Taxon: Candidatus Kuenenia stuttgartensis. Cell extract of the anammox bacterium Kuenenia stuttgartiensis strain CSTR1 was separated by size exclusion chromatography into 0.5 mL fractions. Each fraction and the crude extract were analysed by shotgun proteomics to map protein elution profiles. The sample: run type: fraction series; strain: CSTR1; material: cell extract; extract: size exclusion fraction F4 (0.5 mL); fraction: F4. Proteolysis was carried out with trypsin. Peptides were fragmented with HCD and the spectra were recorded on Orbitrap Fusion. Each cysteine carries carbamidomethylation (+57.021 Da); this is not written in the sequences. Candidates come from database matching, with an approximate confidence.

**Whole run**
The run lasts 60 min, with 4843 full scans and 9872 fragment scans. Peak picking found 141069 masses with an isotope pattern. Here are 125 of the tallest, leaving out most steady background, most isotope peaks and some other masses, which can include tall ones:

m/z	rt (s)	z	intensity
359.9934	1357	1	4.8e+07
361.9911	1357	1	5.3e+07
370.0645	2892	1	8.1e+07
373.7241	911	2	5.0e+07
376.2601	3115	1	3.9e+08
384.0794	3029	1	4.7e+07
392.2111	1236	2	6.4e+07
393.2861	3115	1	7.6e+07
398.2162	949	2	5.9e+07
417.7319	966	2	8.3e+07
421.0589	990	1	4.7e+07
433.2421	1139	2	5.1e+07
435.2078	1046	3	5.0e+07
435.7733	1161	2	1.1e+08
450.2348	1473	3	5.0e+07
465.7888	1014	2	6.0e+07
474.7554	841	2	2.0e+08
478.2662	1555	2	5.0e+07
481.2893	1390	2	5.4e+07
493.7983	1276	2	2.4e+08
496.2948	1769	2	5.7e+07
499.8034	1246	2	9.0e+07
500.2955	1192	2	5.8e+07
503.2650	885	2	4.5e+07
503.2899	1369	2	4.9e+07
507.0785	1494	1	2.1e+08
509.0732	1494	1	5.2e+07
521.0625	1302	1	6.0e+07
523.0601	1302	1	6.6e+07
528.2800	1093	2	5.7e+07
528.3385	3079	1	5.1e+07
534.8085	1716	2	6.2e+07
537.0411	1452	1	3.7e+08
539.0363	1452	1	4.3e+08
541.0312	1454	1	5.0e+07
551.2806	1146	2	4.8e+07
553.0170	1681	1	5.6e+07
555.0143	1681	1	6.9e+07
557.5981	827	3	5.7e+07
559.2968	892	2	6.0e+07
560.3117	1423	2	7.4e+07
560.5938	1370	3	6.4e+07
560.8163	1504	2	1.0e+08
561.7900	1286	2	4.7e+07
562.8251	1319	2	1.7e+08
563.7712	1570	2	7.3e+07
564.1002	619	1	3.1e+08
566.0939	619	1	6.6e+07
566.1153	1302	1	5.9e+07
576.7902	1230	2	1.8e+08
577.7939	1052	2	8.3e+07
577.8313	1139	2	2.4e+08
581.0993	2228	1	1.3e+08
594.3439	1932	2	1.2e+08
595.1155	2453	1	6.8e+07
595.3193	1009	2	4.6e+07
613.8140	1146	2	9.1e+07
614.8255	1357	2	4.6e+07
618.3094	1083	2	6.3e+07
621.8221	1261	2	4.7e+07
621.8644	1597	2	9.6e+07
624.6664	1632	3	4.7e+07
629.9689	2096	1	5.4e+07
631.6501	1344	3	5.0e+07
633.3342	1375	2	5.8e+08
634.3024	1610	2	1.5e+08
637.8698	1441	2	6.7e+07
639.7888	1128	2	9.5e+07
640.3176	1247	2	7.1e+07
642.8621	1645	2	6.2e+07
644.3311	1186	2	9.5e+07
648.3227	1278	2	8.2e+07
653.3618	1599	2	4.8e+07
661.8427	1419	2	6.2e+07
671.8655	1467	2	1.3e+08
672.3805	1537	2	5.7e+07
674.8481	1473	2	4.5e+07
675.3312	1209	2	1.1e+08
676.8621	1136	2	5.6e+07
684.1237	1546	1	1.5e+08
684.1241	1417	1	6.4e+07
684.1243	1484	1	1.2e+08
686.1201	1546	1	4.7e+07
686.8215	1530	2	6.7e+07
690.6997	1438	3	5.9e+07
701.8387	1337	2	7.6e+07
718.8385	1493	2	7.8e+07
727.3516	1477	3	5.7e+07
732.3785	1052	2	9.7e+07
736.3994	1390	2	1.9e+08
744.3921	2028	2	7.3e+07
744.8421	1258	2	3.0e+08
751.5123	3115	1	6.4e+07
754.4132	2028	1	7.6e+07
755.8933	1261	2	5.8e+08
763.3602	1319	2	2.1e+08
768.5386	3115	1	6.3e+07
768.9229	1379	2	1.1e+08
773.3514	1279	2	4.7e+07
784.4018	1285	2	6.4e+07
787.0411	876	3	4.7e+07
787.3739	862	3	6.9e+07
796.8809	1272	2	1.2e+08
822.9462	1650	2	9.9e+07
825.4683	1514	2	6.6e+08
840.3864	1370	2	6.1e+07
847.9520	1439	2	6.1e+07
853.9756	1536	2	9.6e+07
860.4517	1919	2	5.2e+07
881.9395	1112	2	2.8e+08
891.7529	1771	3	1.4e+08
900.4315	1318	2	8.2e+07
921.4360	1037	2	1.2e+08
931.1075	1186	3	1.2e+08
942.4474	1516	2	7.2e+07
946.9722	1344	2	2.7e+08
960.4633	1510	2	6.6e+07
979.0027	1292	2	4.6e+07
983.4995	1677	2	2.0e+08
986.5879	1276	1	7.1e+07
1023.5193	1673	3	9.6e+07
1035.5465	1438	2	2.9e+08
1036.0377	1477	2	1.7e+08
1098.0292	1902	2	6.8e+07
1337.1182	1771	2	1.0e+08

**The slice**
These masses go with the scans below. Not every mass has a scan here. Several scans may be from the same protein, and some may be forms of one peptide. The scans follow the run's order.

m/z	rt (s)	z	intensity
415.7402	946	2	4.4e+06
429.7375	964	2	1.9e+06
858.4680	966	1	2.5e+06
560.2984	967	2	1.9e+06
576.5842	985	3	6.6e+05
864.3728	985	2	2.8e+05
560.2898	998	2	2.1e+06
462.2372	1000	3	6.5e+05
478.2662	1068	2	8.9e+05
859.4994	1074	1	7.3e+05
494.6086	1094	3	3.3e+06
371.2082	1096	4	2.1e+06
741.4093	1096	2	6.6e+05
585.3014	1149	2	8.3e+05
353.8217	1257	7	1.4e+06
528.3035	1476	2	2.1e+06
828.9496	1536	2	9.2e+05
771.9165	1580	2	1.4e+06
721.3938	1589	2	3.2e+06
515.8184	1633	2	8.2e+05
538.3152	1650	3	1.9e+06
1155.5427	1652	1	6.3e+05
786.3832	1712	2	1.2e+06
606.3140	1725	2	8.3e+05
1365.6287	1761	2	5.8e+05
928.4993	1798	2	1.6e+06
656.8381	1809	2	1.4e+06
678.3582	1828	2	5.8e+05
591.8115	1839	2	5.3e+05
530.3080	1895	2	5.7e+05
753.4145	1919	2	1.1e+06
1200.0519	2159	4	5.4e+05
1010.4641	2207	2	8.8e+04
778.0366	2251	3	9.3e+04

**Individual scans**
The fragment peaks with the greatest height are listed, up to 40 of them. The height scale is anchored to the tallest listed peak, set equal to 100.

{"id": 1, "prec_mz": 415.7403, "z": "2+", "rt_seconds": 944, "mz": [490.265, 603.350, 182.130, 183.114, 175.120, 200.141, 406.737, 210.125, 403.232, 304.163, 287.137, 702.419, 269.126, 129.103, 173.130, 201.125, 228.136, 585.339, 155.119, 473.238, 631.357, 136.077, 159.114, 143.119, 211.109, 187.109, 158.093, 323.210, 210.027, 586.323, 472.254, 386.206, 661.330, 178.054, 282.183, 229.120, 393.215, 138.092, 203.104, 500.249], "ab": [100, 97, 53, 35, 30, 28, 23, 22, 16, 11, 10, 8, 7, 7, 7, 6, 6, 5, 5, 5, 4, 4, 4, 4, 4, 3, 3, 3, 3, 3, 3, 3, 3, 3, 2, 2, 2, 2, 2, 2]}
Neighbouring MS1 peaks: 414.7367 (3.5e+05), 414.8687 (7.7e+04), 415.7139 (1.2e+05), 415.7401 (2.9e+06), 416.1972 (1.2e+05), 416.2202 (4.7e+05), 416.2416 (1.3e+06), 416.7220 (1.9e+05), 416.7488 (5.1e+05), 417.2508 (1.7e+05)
Assignments: 158.09 -> y1-NH3; 159.11 -> internal-SV-CO; 173.13 -> internal-IS-CO; 175.12 -> y1; 183.11 -> internal-IS-H2O; 187.11 -> internal-SV; 200.14 -> a2; 201.13 -> internal-IS; 210.13 -> b2-H2O; 211.11 -> b2-NH3; 228.14 -> b2; 229.12 -> internal-VE; 287.14 -> y2-NH3; 304.16 -> y2; 323.21 -> b3-H2O; 386.21 -> y3-NH3; 403.23 -> y3; 406.74 -> p-H2O(2+); 472.25 -> y4-H2O; 473.24 -> y4-NH3; 490.27 -> y4; 585.34 -> y5-H2O; 586.32 -> y5-NH3; 603.35 -> y5; 702.42 -> y6
Candidates:
- QVISVER 0.99
From: Large ribosomal subunit protein bL32 (l32, Q1PYH1, Kuenenia stuttgartiensis)

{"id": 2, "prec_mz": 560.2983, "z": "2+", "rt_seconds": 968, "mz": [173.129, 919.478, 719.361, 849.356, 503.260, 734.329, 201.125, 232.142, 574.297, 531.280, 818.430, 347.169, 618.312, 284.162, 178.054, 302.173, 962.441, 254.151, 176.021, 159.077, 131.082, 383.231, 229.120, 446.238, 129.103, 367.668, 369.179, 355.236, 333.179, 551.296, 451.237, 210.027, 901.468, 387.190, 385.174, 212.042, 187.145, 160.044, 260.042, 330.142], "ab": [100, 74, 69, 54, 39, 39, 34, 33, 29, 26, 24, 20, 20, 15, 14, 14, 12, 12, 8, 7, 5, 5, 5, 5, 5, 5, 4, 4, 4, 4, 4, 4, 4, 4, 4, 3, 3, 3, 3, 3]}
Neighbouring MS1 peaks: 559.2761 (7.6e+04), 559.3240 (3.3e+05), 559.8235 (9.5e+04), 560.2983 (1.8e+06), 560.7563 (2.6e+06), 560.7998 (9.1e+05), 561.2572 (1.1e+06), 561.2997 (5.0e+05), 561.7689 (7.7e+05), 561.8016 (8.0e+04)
Assignments: 129.10 -> y1-H2O; 131.08 -> internal-TG-CO; 159.08 -> internal-TG; 173.13 -> a2; 201.13 -> b2; 284.16 -> b3-H2O; 302.17 -> b3; 333.18 -> y3; 383.23 -> b4-H2O; 385.17 -> internal-PTGE; 387.19 -> internal-TSPT; 451.24 -> y9-H2O(2+); 531.28 -> y5; 551.30 -> p-H2O(2+); 618.31 -> y6; 719.36 -> y7; 818.43 -> y8; 901.47 -> y9-H2O; 919.48 -> y9
Candidates:
- SITVTSPTGEK 0.99
From: Uncharacterized protein (KsCSTR_31700, Q1Q4X4, Kuenenia stuttgartiensis)

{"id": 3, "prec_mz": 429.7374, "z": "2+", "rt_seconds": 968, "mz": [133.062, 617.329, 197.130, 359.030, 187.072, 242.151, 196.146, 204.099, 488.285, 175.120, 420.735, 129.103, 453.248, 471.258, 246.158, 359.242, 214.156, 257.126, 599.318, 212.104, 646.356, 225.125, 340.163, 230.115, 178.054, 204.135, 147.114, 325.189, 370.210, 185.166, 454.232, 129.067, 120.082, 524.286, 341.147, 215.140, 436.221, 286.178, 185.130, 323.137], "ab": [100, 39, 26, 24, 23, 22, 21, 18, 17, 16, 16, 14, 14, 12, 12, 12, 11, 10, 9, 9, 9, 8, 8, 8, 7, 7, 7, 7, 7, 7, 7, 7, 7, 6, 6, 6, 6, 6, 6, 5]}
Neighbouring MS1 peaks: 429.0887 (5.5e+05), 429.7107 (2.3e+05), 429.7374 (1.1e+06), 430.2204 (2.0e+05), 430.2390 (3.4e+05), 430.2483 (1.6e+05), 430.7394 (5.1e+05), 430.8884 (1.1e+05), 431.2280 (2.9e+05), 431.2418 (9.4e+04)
Assignments: 175.12 -> y1; 214.16 -> a2; 225.13 -> b2-NH3; 242.15 -> b2; 246.16 -> y2; 359.24 -> y3; 420.74 -> p-H2O(2+); 471.26 -> y4-NH3; 488.29 -> y4; 599.32 -> y5-H2O; 617.33 -> y5
Candidates:
- QIEELAR 0.99
From: Uncharacterized protein (KsCSTR_31700, Q1Q4X4, Kuenenia stuttgartiensis)

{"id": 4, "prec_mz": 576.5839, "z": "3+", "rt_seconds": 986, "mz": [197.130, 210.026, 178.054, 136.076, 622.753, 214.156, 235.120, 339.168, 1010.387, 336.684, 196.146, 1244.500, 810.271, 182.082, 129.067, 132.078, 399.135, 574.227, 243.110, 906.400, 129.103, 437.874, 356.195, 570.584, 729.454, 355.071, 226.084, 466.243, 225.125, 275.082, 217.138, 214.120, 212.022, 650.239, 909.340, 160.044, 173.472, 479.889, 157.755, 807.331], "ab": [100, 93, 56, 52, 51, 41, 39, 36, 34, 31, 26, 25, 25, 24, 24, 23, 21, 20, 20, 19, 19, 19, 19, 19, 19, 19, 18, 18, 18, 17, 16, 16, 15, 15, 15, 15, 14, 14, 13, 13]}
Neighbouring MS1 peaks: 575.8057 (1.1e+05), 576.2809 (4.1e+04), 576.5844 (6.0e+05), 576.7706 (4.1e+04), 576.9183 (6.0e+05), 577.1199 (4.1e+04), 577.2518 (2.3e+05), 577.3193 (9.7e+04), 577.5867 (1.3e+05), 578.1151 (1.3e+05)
Assignments: 136.08 -> imm Y; 182.08 -> y1; 214.16 -> a2; 225.13 -> b2-NH3; 339.17 -> b3-NH3; 356.20 -> b3; 399.14 -> y3; 466.24 -> b4-H2O; 570.58 -> p-H2O(3+); 574.23 -> y9(2+); 622.75 -> y10(2+); 650.24 -> y5; 810.27 -> y6; 909.34 -> y7; 1010.39 -> y8; 1244.50 -> y10
Candidates:
- QINQPHTVCHNCGY 0.98
From: Large ribosomal subunit protein bL32 (l32, Q1PYH1, Kuenenia stuttgartiensis)

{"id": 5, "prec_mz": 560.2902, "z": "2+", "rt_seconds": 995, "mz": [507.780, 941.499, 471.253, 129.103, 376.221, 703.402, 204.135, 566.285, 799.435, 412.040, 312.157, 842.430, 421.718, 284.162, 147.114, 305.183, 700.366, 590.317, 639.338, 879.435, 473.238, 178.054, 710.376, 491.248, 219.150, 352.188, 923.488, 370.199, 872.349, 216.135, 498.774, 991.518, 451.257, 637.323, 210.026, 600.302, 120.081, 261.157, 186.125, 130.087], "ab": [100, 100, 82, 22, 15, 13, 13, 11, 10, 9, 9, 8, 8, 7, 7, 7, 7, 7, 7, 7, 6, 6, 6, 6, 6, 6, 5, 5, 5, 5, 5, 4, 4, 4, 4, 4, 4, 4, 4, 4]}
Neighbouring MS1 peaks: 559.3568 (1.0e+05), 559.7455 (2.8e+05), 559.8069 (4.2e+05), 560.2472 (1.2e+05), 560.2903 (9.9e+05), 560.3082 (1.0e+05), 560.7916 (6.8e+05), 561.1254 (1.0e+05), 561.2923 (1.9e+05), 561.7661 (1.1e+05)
Assignments: no assignments
Candidates: none found

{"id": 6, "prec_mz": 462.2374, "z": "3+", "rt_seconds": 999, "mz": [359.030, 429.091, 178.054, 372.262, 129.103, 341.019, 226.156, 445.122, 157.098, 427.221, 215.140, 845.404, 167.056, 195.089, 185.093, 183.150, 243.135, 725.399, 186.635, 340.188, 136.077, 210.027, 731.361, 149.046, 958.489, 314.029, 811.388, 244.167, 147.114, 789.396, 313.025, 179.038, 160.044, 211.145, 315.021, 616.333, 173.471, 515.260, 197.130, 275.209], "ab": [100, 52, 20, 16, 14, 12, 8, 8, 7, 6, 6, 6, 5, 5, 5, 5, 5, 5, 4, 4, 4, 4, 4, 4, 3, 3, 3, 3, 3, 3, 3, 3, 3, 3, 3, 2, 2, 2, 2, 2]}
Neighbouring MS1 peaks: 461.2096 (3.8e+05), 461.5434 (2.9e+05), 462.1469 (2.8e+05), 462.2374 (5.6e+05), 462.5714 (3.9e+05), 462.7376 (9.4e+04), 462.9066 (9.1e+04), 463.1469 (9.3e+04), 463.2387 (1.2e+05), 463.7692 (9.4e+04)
Assignments: 129.10 -> y1-H2O; 147.11 -> y1; 157.10 -> a2; 185.09 -> b2; 186.64 -> y3(2+); 275.21 -> y2; 372.26 -> y3; 427.22 -> b4; 616.33 -> y5; 731.36 -> y6; 845.40 -> y7; 958.49 -> y8
Candidates:
- SPLEINDEDPKK 0.99
From: Strongly similar to oxaloacetate (OadA) or methylmalonyl-CoA decarboxylase (MmdA) (oadA, Q1Q0F0, Kuenenia stuttgartiensis)

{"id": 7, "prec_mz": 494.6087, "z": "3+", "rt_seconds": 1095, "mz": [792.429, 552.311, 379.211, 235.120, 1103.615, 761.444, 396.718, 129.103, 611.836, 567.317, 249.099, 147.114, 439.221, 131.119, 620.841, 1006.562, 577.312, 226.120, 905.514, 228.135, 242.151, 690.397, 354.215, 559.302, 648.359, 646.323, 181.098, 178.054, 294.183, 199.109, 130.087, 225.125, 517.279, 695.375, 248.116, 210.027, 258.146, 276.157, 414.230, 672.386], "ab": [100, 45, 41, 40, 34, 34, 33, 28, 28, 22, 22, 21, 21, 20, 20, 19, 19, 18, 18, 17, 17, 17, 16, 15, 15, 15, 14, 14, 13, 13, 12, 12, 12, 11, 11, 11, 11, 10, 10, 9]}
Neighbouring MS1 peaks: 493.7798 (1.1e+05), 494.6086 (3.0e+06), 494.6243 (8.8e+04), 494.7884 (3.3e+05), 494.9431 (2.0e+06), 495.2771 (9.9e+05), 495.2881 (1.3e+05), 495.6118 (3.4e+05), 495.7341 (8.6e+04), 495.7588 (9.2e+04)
Assignments: 129.10 -> y1-H2O; 130.09 -> y1-NH3; 147.11 -> y1; 181.10 -> internal-PT-H2O; 199.11 -> internal-PT; 225.13 -> b2-NH3; 226.12 -> internal-PQ; 235.12 -> internal-HP; 242.15 -> b2; 258.15 -> y2-H2O; 276.16 -> y2; 354.22 -> internal-PQK; 379.21 -> b3; 396.72 -> y6(2+); 414.23 -> y10(3+); 439.22 -> y3; 517.28 -> internal-PQKY; 552.31 -> y9(2+); 559.30 -> b5-H2O; 567.32 -> y4; 577.31 -> b5; 611.84 -> y10-H2O(2+); 620.84 -> y10(2+); 646.32 -> internal-PQKYE; 672.39 -> b6-H2O; 690.40 -> b6; 695.38 -> y5; 792.43 -> y6; 905.51 -> y7; 1006.56 -> y8; 1103.62 -> y9
Candidates:
- IQHPTLPQKYEK 0.99
From: Hypothetical (Monoheme) protein (KsCSTR_07900, Q1PZE7, Kuenenia stuttgartiensis)

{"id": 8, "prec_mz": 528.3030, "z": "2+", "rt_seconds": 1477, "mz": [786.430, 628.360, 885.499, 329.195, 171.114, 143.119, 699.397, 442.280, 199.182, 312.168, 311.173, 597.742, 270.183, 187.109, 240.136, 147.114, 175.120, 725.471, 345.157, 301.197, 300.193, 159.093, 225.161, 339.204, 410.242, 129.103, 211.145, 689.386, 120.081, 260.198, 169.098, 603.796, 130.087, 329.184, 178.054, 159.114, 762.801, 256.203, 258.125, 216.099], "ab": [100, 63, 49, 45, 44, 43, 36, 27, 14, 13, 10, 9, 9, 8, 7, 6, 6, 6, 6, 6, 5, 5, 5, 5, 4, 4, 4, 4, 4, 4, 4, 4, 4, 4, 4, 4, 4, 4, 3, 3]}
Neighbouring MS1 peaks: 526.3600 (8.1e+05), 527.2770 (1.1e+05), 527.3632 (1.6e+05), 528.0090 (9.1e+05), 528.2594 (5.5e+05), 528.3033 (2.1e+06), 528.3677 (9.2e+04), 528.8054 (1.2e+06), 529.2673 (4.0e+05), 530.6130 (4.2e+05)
Assignments: 143.12 -> a2; 159.09 -> imm W; 159.11 -> internal-VS-CO; 169.10 -> internal-VS-H2O; 171.11 -> b2; 175.12 -> y1; 187.11 -> internal-VS; 211.15 -> internal-IP; 258.13 -> internal-AW; 270.18 -> b3; 312.17 -> y3-NH3; 329.20 -> y3; 339.20 -> b4-H2O; 345.16 -> internal-SAW; 410.24 -> b5-H2O; 442.28 -> y4; 628.36 -> y5; 699.40 -> y6; 786.43 -> y7; 885.50 -> y8
Candidates:
- AVVSAWIPGR 0.99
From: Uncharacterized protein (KsCSTR_31700, Q1Q4X4, Kuenenia stuttgartiensis)

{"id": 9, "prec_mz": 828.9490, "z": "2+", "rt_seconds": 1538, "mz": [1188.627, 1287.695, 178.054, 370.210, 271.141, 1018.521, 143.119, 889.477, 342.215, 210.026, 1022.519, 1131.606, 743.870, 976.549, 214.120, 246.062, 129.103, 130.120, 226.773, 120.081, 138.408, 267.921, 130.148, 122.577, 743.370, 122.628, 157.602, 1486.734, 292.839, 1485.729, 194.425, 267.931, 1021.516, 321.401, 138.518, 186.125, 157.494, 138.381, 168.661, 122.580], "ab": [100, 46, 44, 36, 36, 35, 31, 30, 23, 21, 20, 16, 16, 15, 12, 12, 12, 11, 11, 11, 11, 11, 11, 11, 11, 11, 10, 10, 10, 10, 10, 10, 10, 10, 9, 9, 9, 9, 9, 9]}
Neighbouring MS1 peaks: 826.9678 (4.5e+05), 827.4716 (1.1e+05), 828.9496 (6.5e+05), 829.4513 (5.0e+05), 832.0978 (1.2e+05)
Assignments: 129.10 -> a2; 186.13 -> internal-VN-CO; 214.12 -> internal-VN; 271.14 -> b3; 342.22 -> a4; 370.21 -> b4; 889.48 -> y8; 1018.52 -> y9; 1131.61 -> y10; 1188.63 -> y11; 1287.70 -> y12
Candidates:
- GVNVVGLESQSGEIIR 0.90
From: Strongly similar to oxaloacetate (OadA) or methylmalonyl-CoA decarboxylase (MmdA) (oadA, Q1Q0F0, Kuenenia stuttgartiensis)

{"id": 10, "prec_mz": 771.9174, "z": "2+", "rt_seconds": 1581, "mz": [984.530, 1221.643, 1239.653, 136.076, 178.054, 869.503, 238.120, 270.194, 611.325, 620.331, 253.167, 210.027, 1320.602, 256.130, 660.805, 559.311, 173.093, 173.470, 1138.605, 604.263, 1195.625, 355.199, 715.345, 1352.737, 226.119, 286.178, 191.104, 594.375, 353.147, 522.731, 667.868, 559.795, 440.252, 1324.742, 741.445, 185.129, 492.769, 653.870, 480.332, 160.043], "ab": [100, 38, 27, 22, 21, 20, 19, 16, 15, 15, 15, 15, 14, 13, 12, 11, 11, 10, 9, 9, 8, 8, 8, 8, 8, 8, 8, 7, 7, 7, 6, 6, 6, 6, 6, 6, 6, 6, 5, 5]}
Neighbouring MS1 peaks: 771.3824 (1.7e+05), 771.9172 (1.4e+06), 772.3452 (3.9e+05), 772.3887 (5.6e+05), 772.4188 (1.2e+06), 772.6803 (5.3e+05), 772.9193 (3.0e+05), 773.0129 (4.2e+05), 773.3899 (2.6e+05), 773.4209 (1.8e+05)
Assignments: 173.09 -> y2-H2O; 185.13 -> internal-IA; 191.10 -> y2; 238.12 -> internal-PGT-H2O; 253.17 -> b2-NH3; 256.13 -> internal-PGT; 270.19 -> b2; 286.18 -> y3-H2O; 440.25 -> internal-PGTIA; 480.33 -> b4; 492.77 -> b8(2+); 559.31 -> y6; 594.38 -> b5; 611.33 -> b11-H2O(2+); 620.33 -> b11(2+); 667.87 -> b12-H2O(2+); 715.35 -> internal-PINFQD; 741.45 -> b6; 869.50 -> b7; 984.53 -> b8; 1138.61 -> b10; 1221.64 -> b11-H2O; 1239.65 -> b11; 1324.74 -> a12; 1352.74 -> b12
Candidates:
- LRPINFQDPGTIAT 0.99
From: Hypothetical (Monoheme) protein (KsCSTR_07900, Q1PZE7, Kuenenia stuttgartiensis)

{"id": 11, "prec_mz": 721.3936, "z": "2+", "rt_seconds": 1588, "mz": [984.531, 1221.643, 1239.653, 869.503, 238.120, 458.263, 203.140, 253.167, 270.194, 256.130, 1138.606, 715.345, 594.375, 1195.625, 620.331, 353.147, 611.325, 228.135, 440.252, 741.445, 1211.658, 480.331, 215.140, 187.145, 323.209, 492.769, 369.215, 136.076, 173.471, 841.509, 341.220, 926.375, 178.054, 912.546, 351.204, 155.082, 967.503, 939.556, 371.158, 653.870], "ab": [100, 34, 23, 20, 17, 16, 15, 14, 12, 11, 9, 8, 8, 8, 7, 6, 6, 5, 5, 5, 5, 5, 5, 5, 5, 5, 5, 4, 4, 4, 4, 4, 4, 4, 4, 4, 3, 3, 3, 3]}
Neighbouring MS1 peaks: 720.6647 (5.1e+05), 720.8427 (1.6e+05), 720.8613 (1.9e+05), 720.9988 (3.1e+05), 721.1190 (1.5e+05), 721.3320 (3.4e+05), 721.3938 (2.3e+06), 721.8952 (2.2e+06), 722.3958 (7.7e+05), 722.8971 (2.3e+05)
Against scan 10, this peptide measures about 101.05 Da lighter. Recurring here: that scan's b5, b6, b7, b8, b8(2+), b10, b11 and b11(2+). Moved by the same mass: scan 10's y6 to 458.26 (y5 here).
Assignments: 155.08 -> internal-PG; 187.15 -> internal-TI-CO; 203.14 -> y2; 215.14 -> internal-TI; 228.14 -> internal-IN; 238.12 -> internal-PGT-H2O; 253.17 -> b2-NH3; 256.13 -> internal-PGT; 270.19 -> b2; 369.22 -> internal-PGTI; 371.16 -> internal-DPGT; 440.25 -> y5-H2O; 458.26 -> y5; 480.33 -> b4; 492.77 -> b8(2+); 594.38 -> b5; 611.33 -> b11-H2O(2+); 620.33 -> b11(2+); 715.35 -> internal-PINFQD; 741.45 -> b6; 841.51 -> a7; 869.50 -> b7; 967.50 -> b8-NH3; 984.53 -> b8; 1138.61 -> b10; 1211.66 -> a11; 1221.64 -> b11-H2O; 1239.65 -> b11
Candidates:
- LRPINFQDPGTIA 0.99
From: Hypothetical (Monoheme) protein (KsCSTR_07900, Q1PZE7, Kuenenia stuttgartiensis)

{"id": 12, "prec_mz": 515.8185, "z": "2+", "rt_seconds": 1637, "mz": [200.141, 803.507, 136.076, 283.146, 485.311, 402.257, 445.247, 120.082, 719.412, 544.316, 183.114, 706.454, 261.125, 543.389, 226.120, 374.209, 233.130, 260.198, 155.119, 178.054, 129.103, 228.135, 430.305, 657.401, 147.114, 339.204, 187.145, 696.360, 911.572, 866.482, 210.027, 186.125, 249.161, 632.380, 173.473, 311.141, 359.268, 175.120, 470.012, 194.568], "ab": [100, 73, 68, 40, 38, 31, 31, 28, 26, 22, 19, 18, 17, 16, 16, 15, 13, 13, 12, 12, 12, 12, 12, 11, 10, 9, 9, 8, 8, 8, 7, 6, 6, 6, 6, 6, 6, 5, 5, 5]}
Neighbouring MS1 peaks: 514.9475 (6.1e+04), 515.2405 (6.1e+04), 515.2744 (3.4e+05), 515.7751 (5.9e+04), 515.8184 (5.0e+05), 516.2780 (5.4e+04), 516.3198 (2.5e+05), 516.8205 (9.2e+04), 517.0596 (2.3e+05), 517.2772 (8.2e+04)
Assignments: 129.10 -> y1-H2O; 136.08 -> imm Y; 147.11 -> y1; 200.14 -> a2; 228.14 -> b2; 233.13 -> internal-PY-CO; 260.20 -> y2; 261.13 -> internal-PY; 359.27 -> y3; 374.21 -> internal-LPY; 402.26 -> y7(2+); 430.31 -> y4; 445.25 -> internal-PYIA; 543.39 -> y5; 544.32 -> internal-PYIAV; 657.40 -> internal-PYIAVL; 706.45 -> y6; 803.51 -> y7
Candidates:
- NLPYIAVLK 0.99
From: Hypoxanthine phosphoribosyltransferase (hpt, Q1Q411, Kuenenia stuttgartiensis)

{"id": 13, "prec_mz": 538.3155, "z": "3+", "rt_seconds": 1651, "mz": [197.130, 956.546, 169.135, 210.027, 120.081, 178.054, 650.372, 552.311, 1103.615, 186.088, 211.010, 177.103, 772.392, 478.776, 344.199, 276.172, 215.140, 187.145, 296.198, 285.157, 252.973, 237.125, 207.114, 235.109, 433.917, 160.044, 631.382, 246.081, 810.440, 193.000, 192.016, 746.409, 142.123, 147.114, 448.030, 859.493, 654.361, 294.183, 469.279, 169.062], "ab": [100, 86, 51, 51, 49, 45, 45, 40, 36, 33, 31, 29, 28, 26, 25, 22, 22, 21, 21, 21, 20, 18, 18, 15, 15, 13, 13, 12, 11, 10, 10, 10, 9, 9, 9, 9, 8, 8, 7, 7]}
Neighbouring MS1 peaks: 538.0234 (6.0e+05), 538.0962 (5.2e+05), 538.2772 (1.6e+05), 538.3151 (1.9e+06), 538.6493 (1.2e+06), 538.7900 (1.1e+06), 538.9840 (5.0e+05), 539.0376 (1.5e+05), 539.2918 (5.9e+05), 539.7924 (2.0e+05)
Assignments: 120.08 -> imm F; 147.11 -> y1; 187.15 -> a2; 197.13 -> b2-H2O; 215.14 -> b2; 296.20 -> b3-H2O; 344.20 -> internal-PVF; 433.92 -> y11(3+); 478.78 -> y8(2+); 552.31 -> y9(2+); 631.38 -> y5; 650.37 -> y11(2+); 746.41 -> y6; 859.49 -> y7; 956.55 -> y8; 1103.62 -> y9
Candidates:
- LTVPVFPLDKNLEK 0.99
From: Large ribosomal subunit protein bL32 (l32, Q1PYH1, Kuenenia stuttgartiensis)

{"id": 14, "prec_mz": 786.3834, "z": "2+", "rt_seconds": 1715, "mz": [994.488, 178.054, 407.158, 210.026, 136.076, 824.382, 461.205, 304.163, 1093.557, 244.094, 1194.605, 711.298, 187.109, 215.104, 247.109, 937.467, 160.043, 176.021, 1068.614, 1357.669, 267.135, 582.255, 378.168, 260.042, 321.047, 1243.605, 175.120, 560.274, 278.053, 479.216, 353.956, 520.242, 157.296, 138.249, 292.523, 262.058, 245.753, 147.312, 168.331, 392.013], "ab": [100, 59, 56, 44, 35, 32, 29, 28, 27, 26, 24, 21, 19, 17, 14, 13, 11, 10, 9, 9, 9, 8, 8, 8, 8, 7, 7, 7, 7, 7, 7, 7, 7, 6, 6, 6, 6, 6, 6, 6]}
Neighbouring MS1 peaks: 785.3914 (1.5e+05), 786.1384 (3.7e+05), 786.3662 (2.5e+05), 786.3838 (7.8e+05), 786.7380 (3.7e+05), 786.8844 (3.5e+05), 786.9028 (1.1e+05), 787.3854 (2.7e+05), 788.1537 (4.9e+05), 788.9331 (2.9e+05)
Assignments: 136.08 -> imm Y; 175.12 -> y1; 187.11 -> a2; 215.10 -> b2; 304.16 -> y2; 378.17 -> b3; 461.21 -> b4-H2O; 479.22 -> b4; 560.27 -> b5-H2O; 582.26 -> y4; 711.30 -> y5; 824.38 -> y6; 937.47 -> y7; 994.49 -> y8; 1093.56 -> y9; 1194.61 -> y10; 1357.67 -> y11
Candidates:
- DVYTVGLIEYDER 0.99
From: Uncharacterized protein (KsCSTR_31700, Q1Q4X4, Kuenenia stuttgartiensis)

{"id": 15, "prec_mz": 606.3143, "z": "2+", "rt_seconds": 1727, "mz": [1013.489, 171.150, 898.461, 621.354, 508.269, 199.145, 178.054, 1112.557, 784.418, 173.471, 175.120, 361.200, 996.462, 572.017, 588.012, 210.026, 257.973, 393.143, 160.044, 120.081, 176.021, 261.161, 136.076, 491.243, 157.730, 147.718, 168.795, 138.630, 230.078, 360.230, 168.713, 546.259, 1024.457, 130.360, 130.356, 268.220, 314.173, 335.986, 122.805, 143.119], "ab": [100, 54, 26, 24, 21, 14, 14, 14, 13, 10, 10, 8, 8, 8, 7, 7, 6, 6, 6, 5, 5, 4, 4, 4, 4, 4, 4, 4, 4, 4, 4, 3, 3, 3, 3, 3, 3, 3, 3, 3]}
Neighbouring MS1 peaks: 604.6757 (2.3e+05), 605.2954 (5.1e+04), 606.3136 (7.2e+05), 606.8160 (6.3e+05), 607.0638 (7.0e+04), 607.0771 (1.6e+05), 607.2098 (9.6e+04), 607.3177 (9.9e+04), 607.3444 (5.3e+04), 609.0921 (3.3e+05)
Assignments: 120.08 -> imm F; 136.08 -> imm Y; 171.15 -> a2; 175.12 -> y1; 199.15 -> b2; 230.08 -> internal-DN; 261.16 -> internal-LF; 314.17 -> b3; 361.20 -> y2; 393.14 -> internal-DNY; 491.24 -> y3-NH3; 508.27 -> y3; 621.35 -> y4; 784.42 -> y5; 898.46 -> y6; 996.46 -> y7-NH3; 1013.49 -> y7; 1112.56 -> y8
Candidates:
- VVDNYLFWR 0.99
From: Hypothetical (Monoheme) protein (KsCSTR_07900, Q1PZE7, Kuenenia stuttgartiensis)

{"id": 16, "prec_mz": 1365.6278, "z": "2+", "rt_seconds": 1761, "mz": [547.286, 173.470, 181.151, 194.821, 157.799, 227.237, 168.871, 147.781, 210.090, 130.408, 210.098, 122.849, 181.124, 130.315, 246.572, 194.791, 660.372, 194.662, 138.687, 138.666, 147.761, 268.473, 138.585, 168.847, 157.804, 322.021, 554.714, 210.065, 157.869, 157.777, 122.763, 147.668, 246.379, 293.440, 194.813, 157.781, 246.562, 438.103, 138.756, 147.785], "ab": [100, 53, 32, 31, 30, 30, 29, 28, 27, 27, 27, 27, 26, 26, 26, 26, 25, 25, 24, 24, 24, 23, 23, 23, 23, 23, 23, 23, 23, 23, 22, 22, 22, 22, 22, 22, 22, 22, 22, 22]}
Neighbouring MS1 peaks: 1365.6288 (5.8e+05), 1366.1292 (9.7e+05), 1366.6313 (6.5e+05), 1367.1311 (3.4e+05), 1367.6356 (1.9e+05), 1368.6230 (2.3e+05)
Assignments: no assignments
Candidates: not identified

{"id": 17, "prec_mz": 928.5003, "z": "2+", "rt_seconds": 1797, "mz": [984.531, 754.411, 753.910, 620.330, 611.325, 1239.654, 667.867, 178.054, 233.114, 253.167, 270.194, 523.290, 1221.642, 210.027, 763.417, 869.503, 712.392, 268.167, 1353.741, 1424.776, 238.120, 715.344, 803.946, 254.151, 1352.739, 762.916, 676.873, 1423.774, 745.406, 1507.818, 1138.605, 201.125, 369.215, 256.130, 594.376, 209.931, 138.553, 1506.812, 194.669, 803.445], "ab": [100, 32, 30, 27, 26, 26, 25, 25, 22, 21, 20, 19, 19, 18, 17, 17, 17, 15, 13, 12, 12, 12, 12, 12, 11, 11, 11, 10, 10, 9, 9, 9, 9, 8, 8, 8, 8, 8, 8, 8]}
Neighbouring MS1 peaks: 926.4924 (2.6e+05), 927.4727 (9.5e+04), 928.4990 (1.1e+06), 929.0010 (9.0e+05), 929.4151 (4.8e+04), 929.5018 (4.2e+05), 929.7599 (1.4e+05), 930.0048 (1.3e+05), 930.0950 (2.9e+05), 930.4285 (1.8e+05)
Relative to scan 10, the neutral mass is about 313.17 Da heavier. Recurring here: scan 10's b2, b5, b7, b8, b10, b11, b11(2+) and b12.
Assignments: 201.13 -> internal-TV; 233.11 -> y2; 238.12 -> internal-PGT-H2O; 253.17 -> b2-NH3; 256.13 -> internal-PGT; 270.19 -> b2; 369.22 -> internal-PGTI; 594.38 -> b5; 611.33 -> b11-H2O(2+); 620.33 -> b11(2+); 667.87 -> b12-H2O(2+); 676.87 -> b12(2+); 712.39 -> b13(2+); 715.34 -> internal-PINFQD; 753.91 -> b14-H2O(2+); 754.41 -> b14-H2O(2+) isotope; 762.92 -> b14(2+); 763.42 -> b14(2+) isotope; 803.45 -> b15-H2O(2+); 803.95 -> b15-H2O(2+) isotope; 869.50 -> b7; 984.53 -> b8; 1138.61 -> b10; 1221.64 -> b11-H2O; 1239.65 -> b11; 1352.74 -> b12; 1353.74 -> b12 isotope; 1423.77 -> b13; 1424.78 -> b13 isotope; 1506.81 -> b14-H2O; 1507.82 -> b14-H2O isotope
Candidates:
- LRPINFQDPGTIATVVD 0.99
From: Hypothetical (Monoheme) protein (KsCSTR_07900, Q1PZE7, Kuenenia stuttgartiensis)

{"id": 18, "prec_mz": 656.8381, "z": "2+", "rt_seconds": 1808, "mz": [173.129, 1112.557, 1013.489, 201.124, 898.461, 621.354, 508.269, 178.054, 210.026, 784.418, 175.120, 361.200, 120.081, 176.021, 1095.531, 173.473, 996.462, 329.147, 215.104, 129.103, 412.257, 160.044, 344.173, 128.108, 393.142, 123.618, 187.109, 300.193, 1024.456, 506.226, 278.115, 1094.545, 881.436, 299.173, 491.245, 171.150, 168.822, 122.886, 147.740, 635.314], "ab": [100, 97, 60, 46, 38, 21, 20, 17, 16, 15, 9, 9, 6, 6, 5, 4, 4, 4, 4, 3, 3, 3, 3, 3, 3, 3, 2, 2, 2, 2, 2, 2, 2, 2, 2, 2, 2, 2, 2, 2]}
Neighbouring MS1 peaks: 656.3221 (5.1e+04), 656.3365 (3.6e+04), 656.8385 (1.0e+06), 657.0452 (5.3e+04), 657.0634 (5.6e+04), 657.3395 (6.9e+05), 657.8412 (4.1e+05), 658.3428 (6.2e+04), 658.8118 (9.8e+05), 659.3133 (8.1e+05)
Against scan 15, the neutral mass is about 101.05 Da heavier. Shared peaks include scan 15's y1, y2, y3, y4, y5, y6, y7 and y8. Shifted by that mass: that scan's b2 to 300.19 (b3 here).
Assignments: 120.08 -> imm F; 173.13 -> a2; 175.12 -> y1; 187.11 -> internal-VD-CO; 201.12 -> b2; 215.10 -> internal-VD; 278.12 -> internal-NY; 300.19 -> b3; 329.15 -> internal-VDN; 344.17 -> y2-NH3; 361.20 -> y2; 393.14 -> internal-DNY; 491.25 -> y3-NH3; 506.23 -> internal-DNYL; 508.27 -> y3; 621.35 -> y4; 784.42 -> y5; 881.44 -> y6-NH3; 898.46 -> y6; 996.46 -> y7-NH3; 1013.49 -> y7; 1094.55 -> y8-H2O; 1095.53 -> y8-NH3; 1112.56 -> y8
Candidates:
- TVVDNYLFWR 0.99
From: Hypothetical (Monoheme) protein (KsCSTR_07900, Q1PZE7, Kuenenia stuttgartiensis)

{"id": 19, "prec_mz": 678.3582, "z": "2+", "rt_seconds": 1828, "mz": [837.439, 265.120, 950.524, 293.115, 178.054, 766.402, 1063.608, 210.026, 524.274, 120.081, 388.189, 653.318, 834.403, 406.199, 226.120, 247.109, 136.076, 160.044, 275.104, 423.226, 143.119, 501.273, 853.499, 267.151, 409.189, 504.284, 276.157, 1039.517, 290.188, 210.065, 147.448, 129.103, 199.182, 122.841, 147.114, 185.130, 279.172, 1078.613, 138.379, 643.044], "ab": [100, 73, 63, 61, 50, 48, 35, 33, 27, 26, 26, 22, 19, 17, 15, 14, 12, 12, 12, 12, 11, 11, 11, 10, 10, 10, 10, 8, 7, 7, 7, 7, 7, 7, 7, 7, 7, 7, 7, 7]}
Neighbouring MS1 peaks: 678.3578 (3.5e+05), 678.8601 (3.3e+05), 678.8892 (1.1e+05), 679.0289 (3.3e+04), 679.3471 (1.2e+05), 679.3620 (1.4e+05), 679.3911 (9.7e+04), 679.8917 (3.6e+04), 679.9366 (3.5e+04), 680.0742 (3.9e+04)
Assignments: 120.08 -> imm F; 129.10 -> y1-H2O; 136.08 -> imm Y; 147.11 -> y1; 185.13 -> internal-LA; 265.12 -> a2; 275.10 -> b2-H2O; 276.16 -> y2; 293.12 -> b2; 388.19 -> b3-H2O; 406.20 -> b3; 423.23 -> y3; 501.27 -> b4-H2O; 524.27 -> y4; 653.32 -> y5; 766.40 -> y6; 837.44 -> y7; 950.52 -> y8; 1063.61 -> y9
Candidates:
- EYLLALETFEK 0.99
From: Uncharacterized protein (KsCSTR_31700, Q1Q4X4, Kuenenia stuttgartiensis)

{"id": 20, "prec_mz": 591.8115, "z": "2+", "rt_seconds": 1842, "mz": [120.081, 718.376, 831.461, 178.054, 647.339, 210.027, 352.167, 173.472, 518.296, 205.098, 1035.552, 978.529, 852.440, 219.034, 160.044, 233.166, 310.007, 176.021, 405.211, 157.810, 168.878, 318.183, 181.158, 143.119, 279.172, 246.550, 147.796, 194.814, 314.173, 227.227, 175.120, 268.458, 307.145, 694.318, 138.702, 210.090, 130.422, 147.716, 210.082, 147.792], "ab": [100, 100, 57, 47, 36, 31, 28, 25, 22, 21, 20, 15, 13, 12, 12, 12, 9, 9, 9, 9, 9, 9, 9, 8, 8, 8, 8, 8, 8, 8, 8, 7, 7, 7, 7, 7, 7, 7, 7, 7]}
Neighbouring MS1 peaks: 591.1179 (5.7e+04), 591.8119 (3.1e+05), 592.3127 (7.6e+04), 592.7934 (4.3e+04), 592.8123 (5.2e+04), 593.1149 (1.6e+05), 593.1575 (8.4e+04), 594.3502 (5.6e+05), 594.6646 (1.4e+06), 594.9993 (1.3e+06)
Assignments: 120.08 -> imm F; 175.12 -> y1; 205.10 -> b2; 314.17 -> internal-LAE; 318.18 -> internal-GFL; 352.17 -> b3; 405.21 -> y3; 518.30 -> y4; 647.34 -> y5; 718.38 -> y6; 831.46 -> y7; 978.53 -> y8; 1035.55 -> y9
Candidates:
- FGFLAEITER 0.99
From: NAD kinase (ppnK, Q1PV53, Kuenenia stuttgartiensis)

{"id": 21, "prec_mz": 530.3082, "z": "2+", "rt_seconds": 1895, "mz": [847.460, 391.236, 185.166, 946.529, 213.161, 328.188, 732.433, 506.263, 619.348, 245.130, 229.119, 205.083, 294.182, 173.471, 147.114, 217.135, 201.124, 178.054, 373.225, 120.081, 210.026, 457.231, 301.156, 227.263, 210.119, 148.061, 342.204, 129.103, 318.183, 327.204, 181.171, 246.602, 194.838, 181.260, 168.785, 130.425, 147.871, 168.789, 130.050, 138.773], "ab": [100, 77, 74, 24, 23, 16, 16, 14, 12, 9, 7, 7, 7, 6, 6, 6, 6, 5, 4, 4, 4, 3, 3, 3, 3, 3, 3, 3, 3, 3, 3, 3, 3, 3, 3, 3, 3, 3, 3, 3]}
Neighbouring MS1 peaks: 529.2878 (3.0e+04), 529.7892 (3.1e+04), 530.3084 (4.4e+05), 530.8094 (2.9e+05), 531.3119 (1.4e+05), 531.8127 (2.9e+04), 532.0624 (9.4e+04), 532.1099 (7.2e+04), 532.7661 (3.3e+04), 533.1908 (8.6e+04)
Assignments: 120.08 -> imm F; 129.10 -> y1-H2O; 147.11 -> y1; 185.17 -> a2; 201.12 -> internal-DL-CO; 213.16 -> b2; 217.14 -> internal-PF-CO; 229.12 -> internal-DL; 245.13 -> internal-PF; 294.18 -> y2; 328.19 -> b3; 342.20 -> internal-DLL; 373.23 -> y3-H2O; 391.24 -> y3; 457.23 -> internal-DLLD; 506.26 -> y4; 619.35 -> y5; 732.43 -> y6; 847.46 -> y7; 946.53 -> y8
Candidates:
- IVDLLDPFK 0.99
From: DUF2779 domain-containing protein (KSMBR1_2114, Q1PVB1, Kuenenia stuttgartiensis)

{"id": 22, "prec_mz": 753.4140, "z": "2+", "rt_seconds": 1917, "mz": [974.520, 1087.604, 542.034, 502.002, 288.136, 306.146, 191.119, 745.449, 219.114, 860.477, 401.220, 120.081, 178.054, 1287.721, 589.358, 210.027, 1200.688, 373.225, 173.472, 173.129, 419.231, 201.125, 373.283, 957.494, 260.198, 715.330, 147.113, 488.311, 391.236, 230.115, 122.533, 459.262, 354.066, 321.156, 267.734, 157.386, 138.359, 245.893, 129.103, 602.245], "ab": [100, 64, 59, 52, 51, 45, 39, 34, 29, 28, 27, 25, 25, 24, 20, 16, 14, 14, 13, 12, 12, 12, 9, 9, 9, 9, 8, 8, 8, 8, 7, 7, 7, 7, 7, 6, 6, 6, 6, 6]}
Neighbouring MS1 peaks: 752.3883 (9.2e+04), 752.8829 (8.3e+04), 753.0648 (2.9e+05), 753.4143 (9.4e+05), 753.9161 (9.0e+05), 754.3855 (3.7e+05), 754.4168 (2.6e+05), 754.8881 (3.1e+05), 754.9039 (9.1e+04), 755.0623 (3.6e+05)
Assignments: 120.08 -> imm F; 129.10 -> y1-H2O; 147.11 -> y1; 173.13 -> internal-SL-CO; 191.12 -> a2; 201.13 -> internal-SL; 219.11 -> b2; 260.20 -> y2; 288.14 -> b3-H2O; 306.15 -> b3; 373.23 -> y7(2+); 373.28 -> y3; 391.24 -> a4; 401.22 -> b4-H2O; 419.23 -> b4; 488.31 -> y4; 589.36 -> y5; 745.45 -> y7; 860.48 -> y8; 957.49 -> y9-NH3; 974.52 -> y9; 1087.60 -> y10; 1200.69 -> y11; 1287.72 -> y12
Candidates:
- AFSLINDGVTDILK 0.99
From: DUF2779 domain-containing protein (KSMBR1_2114, Q1PVB1, Kuenenia stuttgartiensis)

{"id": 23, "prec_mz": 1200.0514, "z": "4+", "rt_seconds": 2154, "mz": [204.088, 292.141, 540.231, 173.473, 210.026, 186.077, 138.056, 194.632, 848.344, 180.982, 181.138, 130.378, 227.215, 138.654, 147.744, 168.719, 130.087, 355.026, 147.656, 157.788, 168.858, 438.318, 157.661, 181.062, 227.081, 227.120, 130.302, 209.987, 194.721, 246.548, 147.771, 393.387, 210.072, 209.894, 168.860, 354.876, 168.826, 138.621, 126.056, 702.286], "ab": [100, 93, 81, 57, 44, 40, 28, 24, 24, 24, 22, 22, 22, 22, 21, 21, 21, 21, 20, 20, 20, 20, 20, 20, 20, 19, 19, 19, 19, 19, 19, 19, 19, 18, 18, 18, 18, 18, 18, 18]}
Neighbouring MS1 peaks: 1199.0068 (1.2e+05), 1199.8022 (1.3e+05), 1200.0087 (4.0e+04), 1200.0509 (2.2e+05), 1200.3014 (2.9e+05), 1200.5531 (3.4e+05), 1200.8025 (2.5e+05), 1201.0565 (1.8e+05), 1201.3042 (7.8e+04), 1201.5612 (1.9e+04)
Assignments: no assignments
Candidates: none found

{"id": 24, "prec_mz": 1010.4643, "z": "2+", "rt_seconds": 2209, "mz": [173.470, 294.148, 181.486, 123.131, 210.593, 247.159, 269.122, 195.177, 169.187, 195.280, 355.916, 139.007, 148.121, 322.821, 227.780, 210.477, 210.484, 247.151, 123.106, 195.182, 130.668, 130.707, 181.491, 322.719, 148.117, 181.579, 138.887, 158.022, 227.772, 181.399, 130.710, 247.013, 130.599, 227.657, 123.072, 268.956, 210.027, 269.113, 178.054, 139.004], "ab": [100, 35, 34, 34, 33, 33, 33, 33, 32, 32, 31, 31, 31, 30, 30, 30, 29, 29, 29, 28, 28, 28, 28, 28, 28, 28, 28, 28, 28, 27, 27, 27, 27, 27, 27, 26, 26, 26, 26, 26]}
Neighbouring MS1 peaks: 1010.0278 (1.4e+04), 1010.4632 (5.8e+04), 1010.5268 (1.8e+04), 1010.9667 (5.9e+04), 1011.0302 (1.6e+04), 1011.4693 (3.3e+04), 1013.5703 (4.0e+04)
Assignments: no assignments
Candidates: unidentified

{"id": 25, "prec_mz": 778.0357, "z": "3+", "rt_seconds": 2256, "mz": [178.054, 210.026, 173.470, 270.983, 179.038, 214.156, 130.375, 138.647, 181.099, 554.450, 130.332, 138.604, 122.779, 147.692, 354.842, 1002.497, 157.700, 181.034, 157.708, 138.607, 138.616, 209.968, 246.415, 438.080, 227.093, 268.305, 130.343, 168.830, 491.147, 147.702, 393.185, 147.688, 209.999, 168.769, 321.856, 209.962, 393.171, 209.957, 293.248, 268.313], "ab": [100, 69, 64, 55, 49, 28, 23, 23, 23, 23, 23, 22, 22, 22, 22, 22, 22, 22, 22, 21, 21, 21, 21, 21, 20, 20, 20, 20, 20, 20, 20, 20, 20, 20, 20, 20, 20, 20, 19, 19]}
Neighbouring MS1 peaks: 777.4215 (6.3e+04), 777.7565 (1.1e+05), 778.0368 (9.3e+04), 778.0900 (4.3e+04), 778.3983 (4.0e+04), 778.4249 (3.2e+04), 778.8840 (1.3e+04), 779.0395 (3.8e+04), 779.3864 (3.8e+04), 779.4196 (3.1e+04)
Assignments: no assignments
Candidates: no confident match

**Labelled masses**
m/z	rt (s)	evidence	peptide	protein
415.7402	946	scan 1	QVISVER	l32
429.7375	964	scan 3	QIEELAR	Uncharacterized protein (Q1Q4X4)
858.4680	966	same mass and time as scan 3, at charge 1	QIEELAR	Uncharacterized protein (Q1Q4X4)
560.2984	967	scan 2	SITVTSPTGEK	Uncharacterized protein (Q1Q4X4)
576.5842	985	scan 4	QINQPHTVCHNCGY	l32
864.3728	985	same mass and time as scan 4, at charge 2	QINQPHTVCHNCGY	l32
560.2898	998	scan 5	unlabelled	-
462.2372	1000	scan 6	SPLEINDEDPKK	oadA
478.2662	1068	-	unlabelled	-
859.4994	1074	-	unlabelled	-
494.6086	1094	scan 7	IQHPTLPQKYEK	Hypothetical (Monoheme) protein (Q1PZE7)
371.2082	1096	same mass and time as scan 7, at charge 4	IQHPTLPQKYEK	Hypothetical (Monoheme) protein (Q1PZE7)
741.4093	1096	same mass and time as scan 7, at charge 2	IQHPTLPQKYEK	Hypothetical (Monoheme) protein (Q1PZE7)
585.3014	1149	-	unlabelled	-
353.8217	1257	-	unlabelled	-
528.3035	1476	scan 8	AVVSAWIPGR	Uncharacterized protein (Q1Q4X4)
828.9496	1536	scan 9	GVNVVGLESQSGEIIR	oadA
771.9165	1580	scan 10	LRPINFQDPGTIAT	Hypothetical (Monoheme) protein (Q1PZE7)
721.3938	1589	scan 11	LRPINFQDPGTIA	Hypothetical (Monoheme) protein (Q1PZE7)
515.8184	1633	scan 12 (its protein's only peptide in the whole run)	NLPYIAVLK	hpt (rests on one peptide)
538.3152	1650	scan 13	LTVPVFPLDKNLEK	l32
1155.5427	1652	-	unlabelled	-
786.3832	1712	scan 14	DVYTVGLIEYDER	Uncharacterized protein (Q1Q4X4)
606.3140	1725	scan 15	VVDNYLFWR	Hypothetical (Monoheme) protein (Q1PZE7)
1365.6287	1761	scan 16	unlabelled	-
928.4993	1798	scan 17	LRPINFQDPGTIATVVD	Hypothetical (Monoheme) protein (Q1PZE7)
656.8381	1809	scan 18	TVVDNYLFWR	Hypothetical (Monoheme) protein (Q1PZE7)
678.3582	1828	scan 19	EYLLALETFEK	Uncharacterized protein (Q1Q4X4)
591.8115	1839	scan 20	FGFLAEITER	ppnK
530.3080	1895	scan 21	IVDLLDPFK	DUF2779 domain-containing protein (Q1PVB1)
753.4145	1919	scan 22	AFSLINDGVTDILK	DUF2779 domain-containing protein (Q1PVB1)
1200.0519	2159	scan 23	unlabelled	-
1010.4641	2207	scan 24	unlabelled	-
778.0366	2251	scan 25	unlabelled	-

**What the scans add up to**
- Scans 1, 4 and 13: 3 peptides of Large ribosomal subunit protein bL32 (l32, Q1PYH1, Kuenenia stuttgartiensis). These scans cover residues 22-35, 51-64 and 69-75 of its 75 residues.
- Scans 2, 3, 8, 14 and 19: 5 peptides of Uncharacterized protein (KsCSTR_31700, Q1Q4X4, Kuenenia stuttgartiensis). These scans cover residues 131-143, 146-155, 188-198, 231-237 and 483-493 of its 659 residues.
- Scans 6 and 9: 2 peptides of Strongly similar to oxaloacetate (OadA) or methylmalonyl-CoA decarboxylase (MmdA) (oadA, Q1Q0F0, Kuenenia stuttgartiensis). These scans cover residues 91-106 and 414-425 of its 610 residues.
- Scans 7, 10, 11, 15, 17 and 18: 6 peptides of Hypothetical (Monoheme) protein (KsCSTR_07900, Q1PZE7, Kuenenia stuttgartiensis). These scans cover residues 122-133 and 181-203 of its 256 residues.
- Scans 21 and 22: 2 peptides of DUF2779 domain-containing protein (KSMBR1_2114, Q1PVB1, Kuenenia stuttgartiensis). These scans cover residues 242-255 and 400-408 of its 500 residues.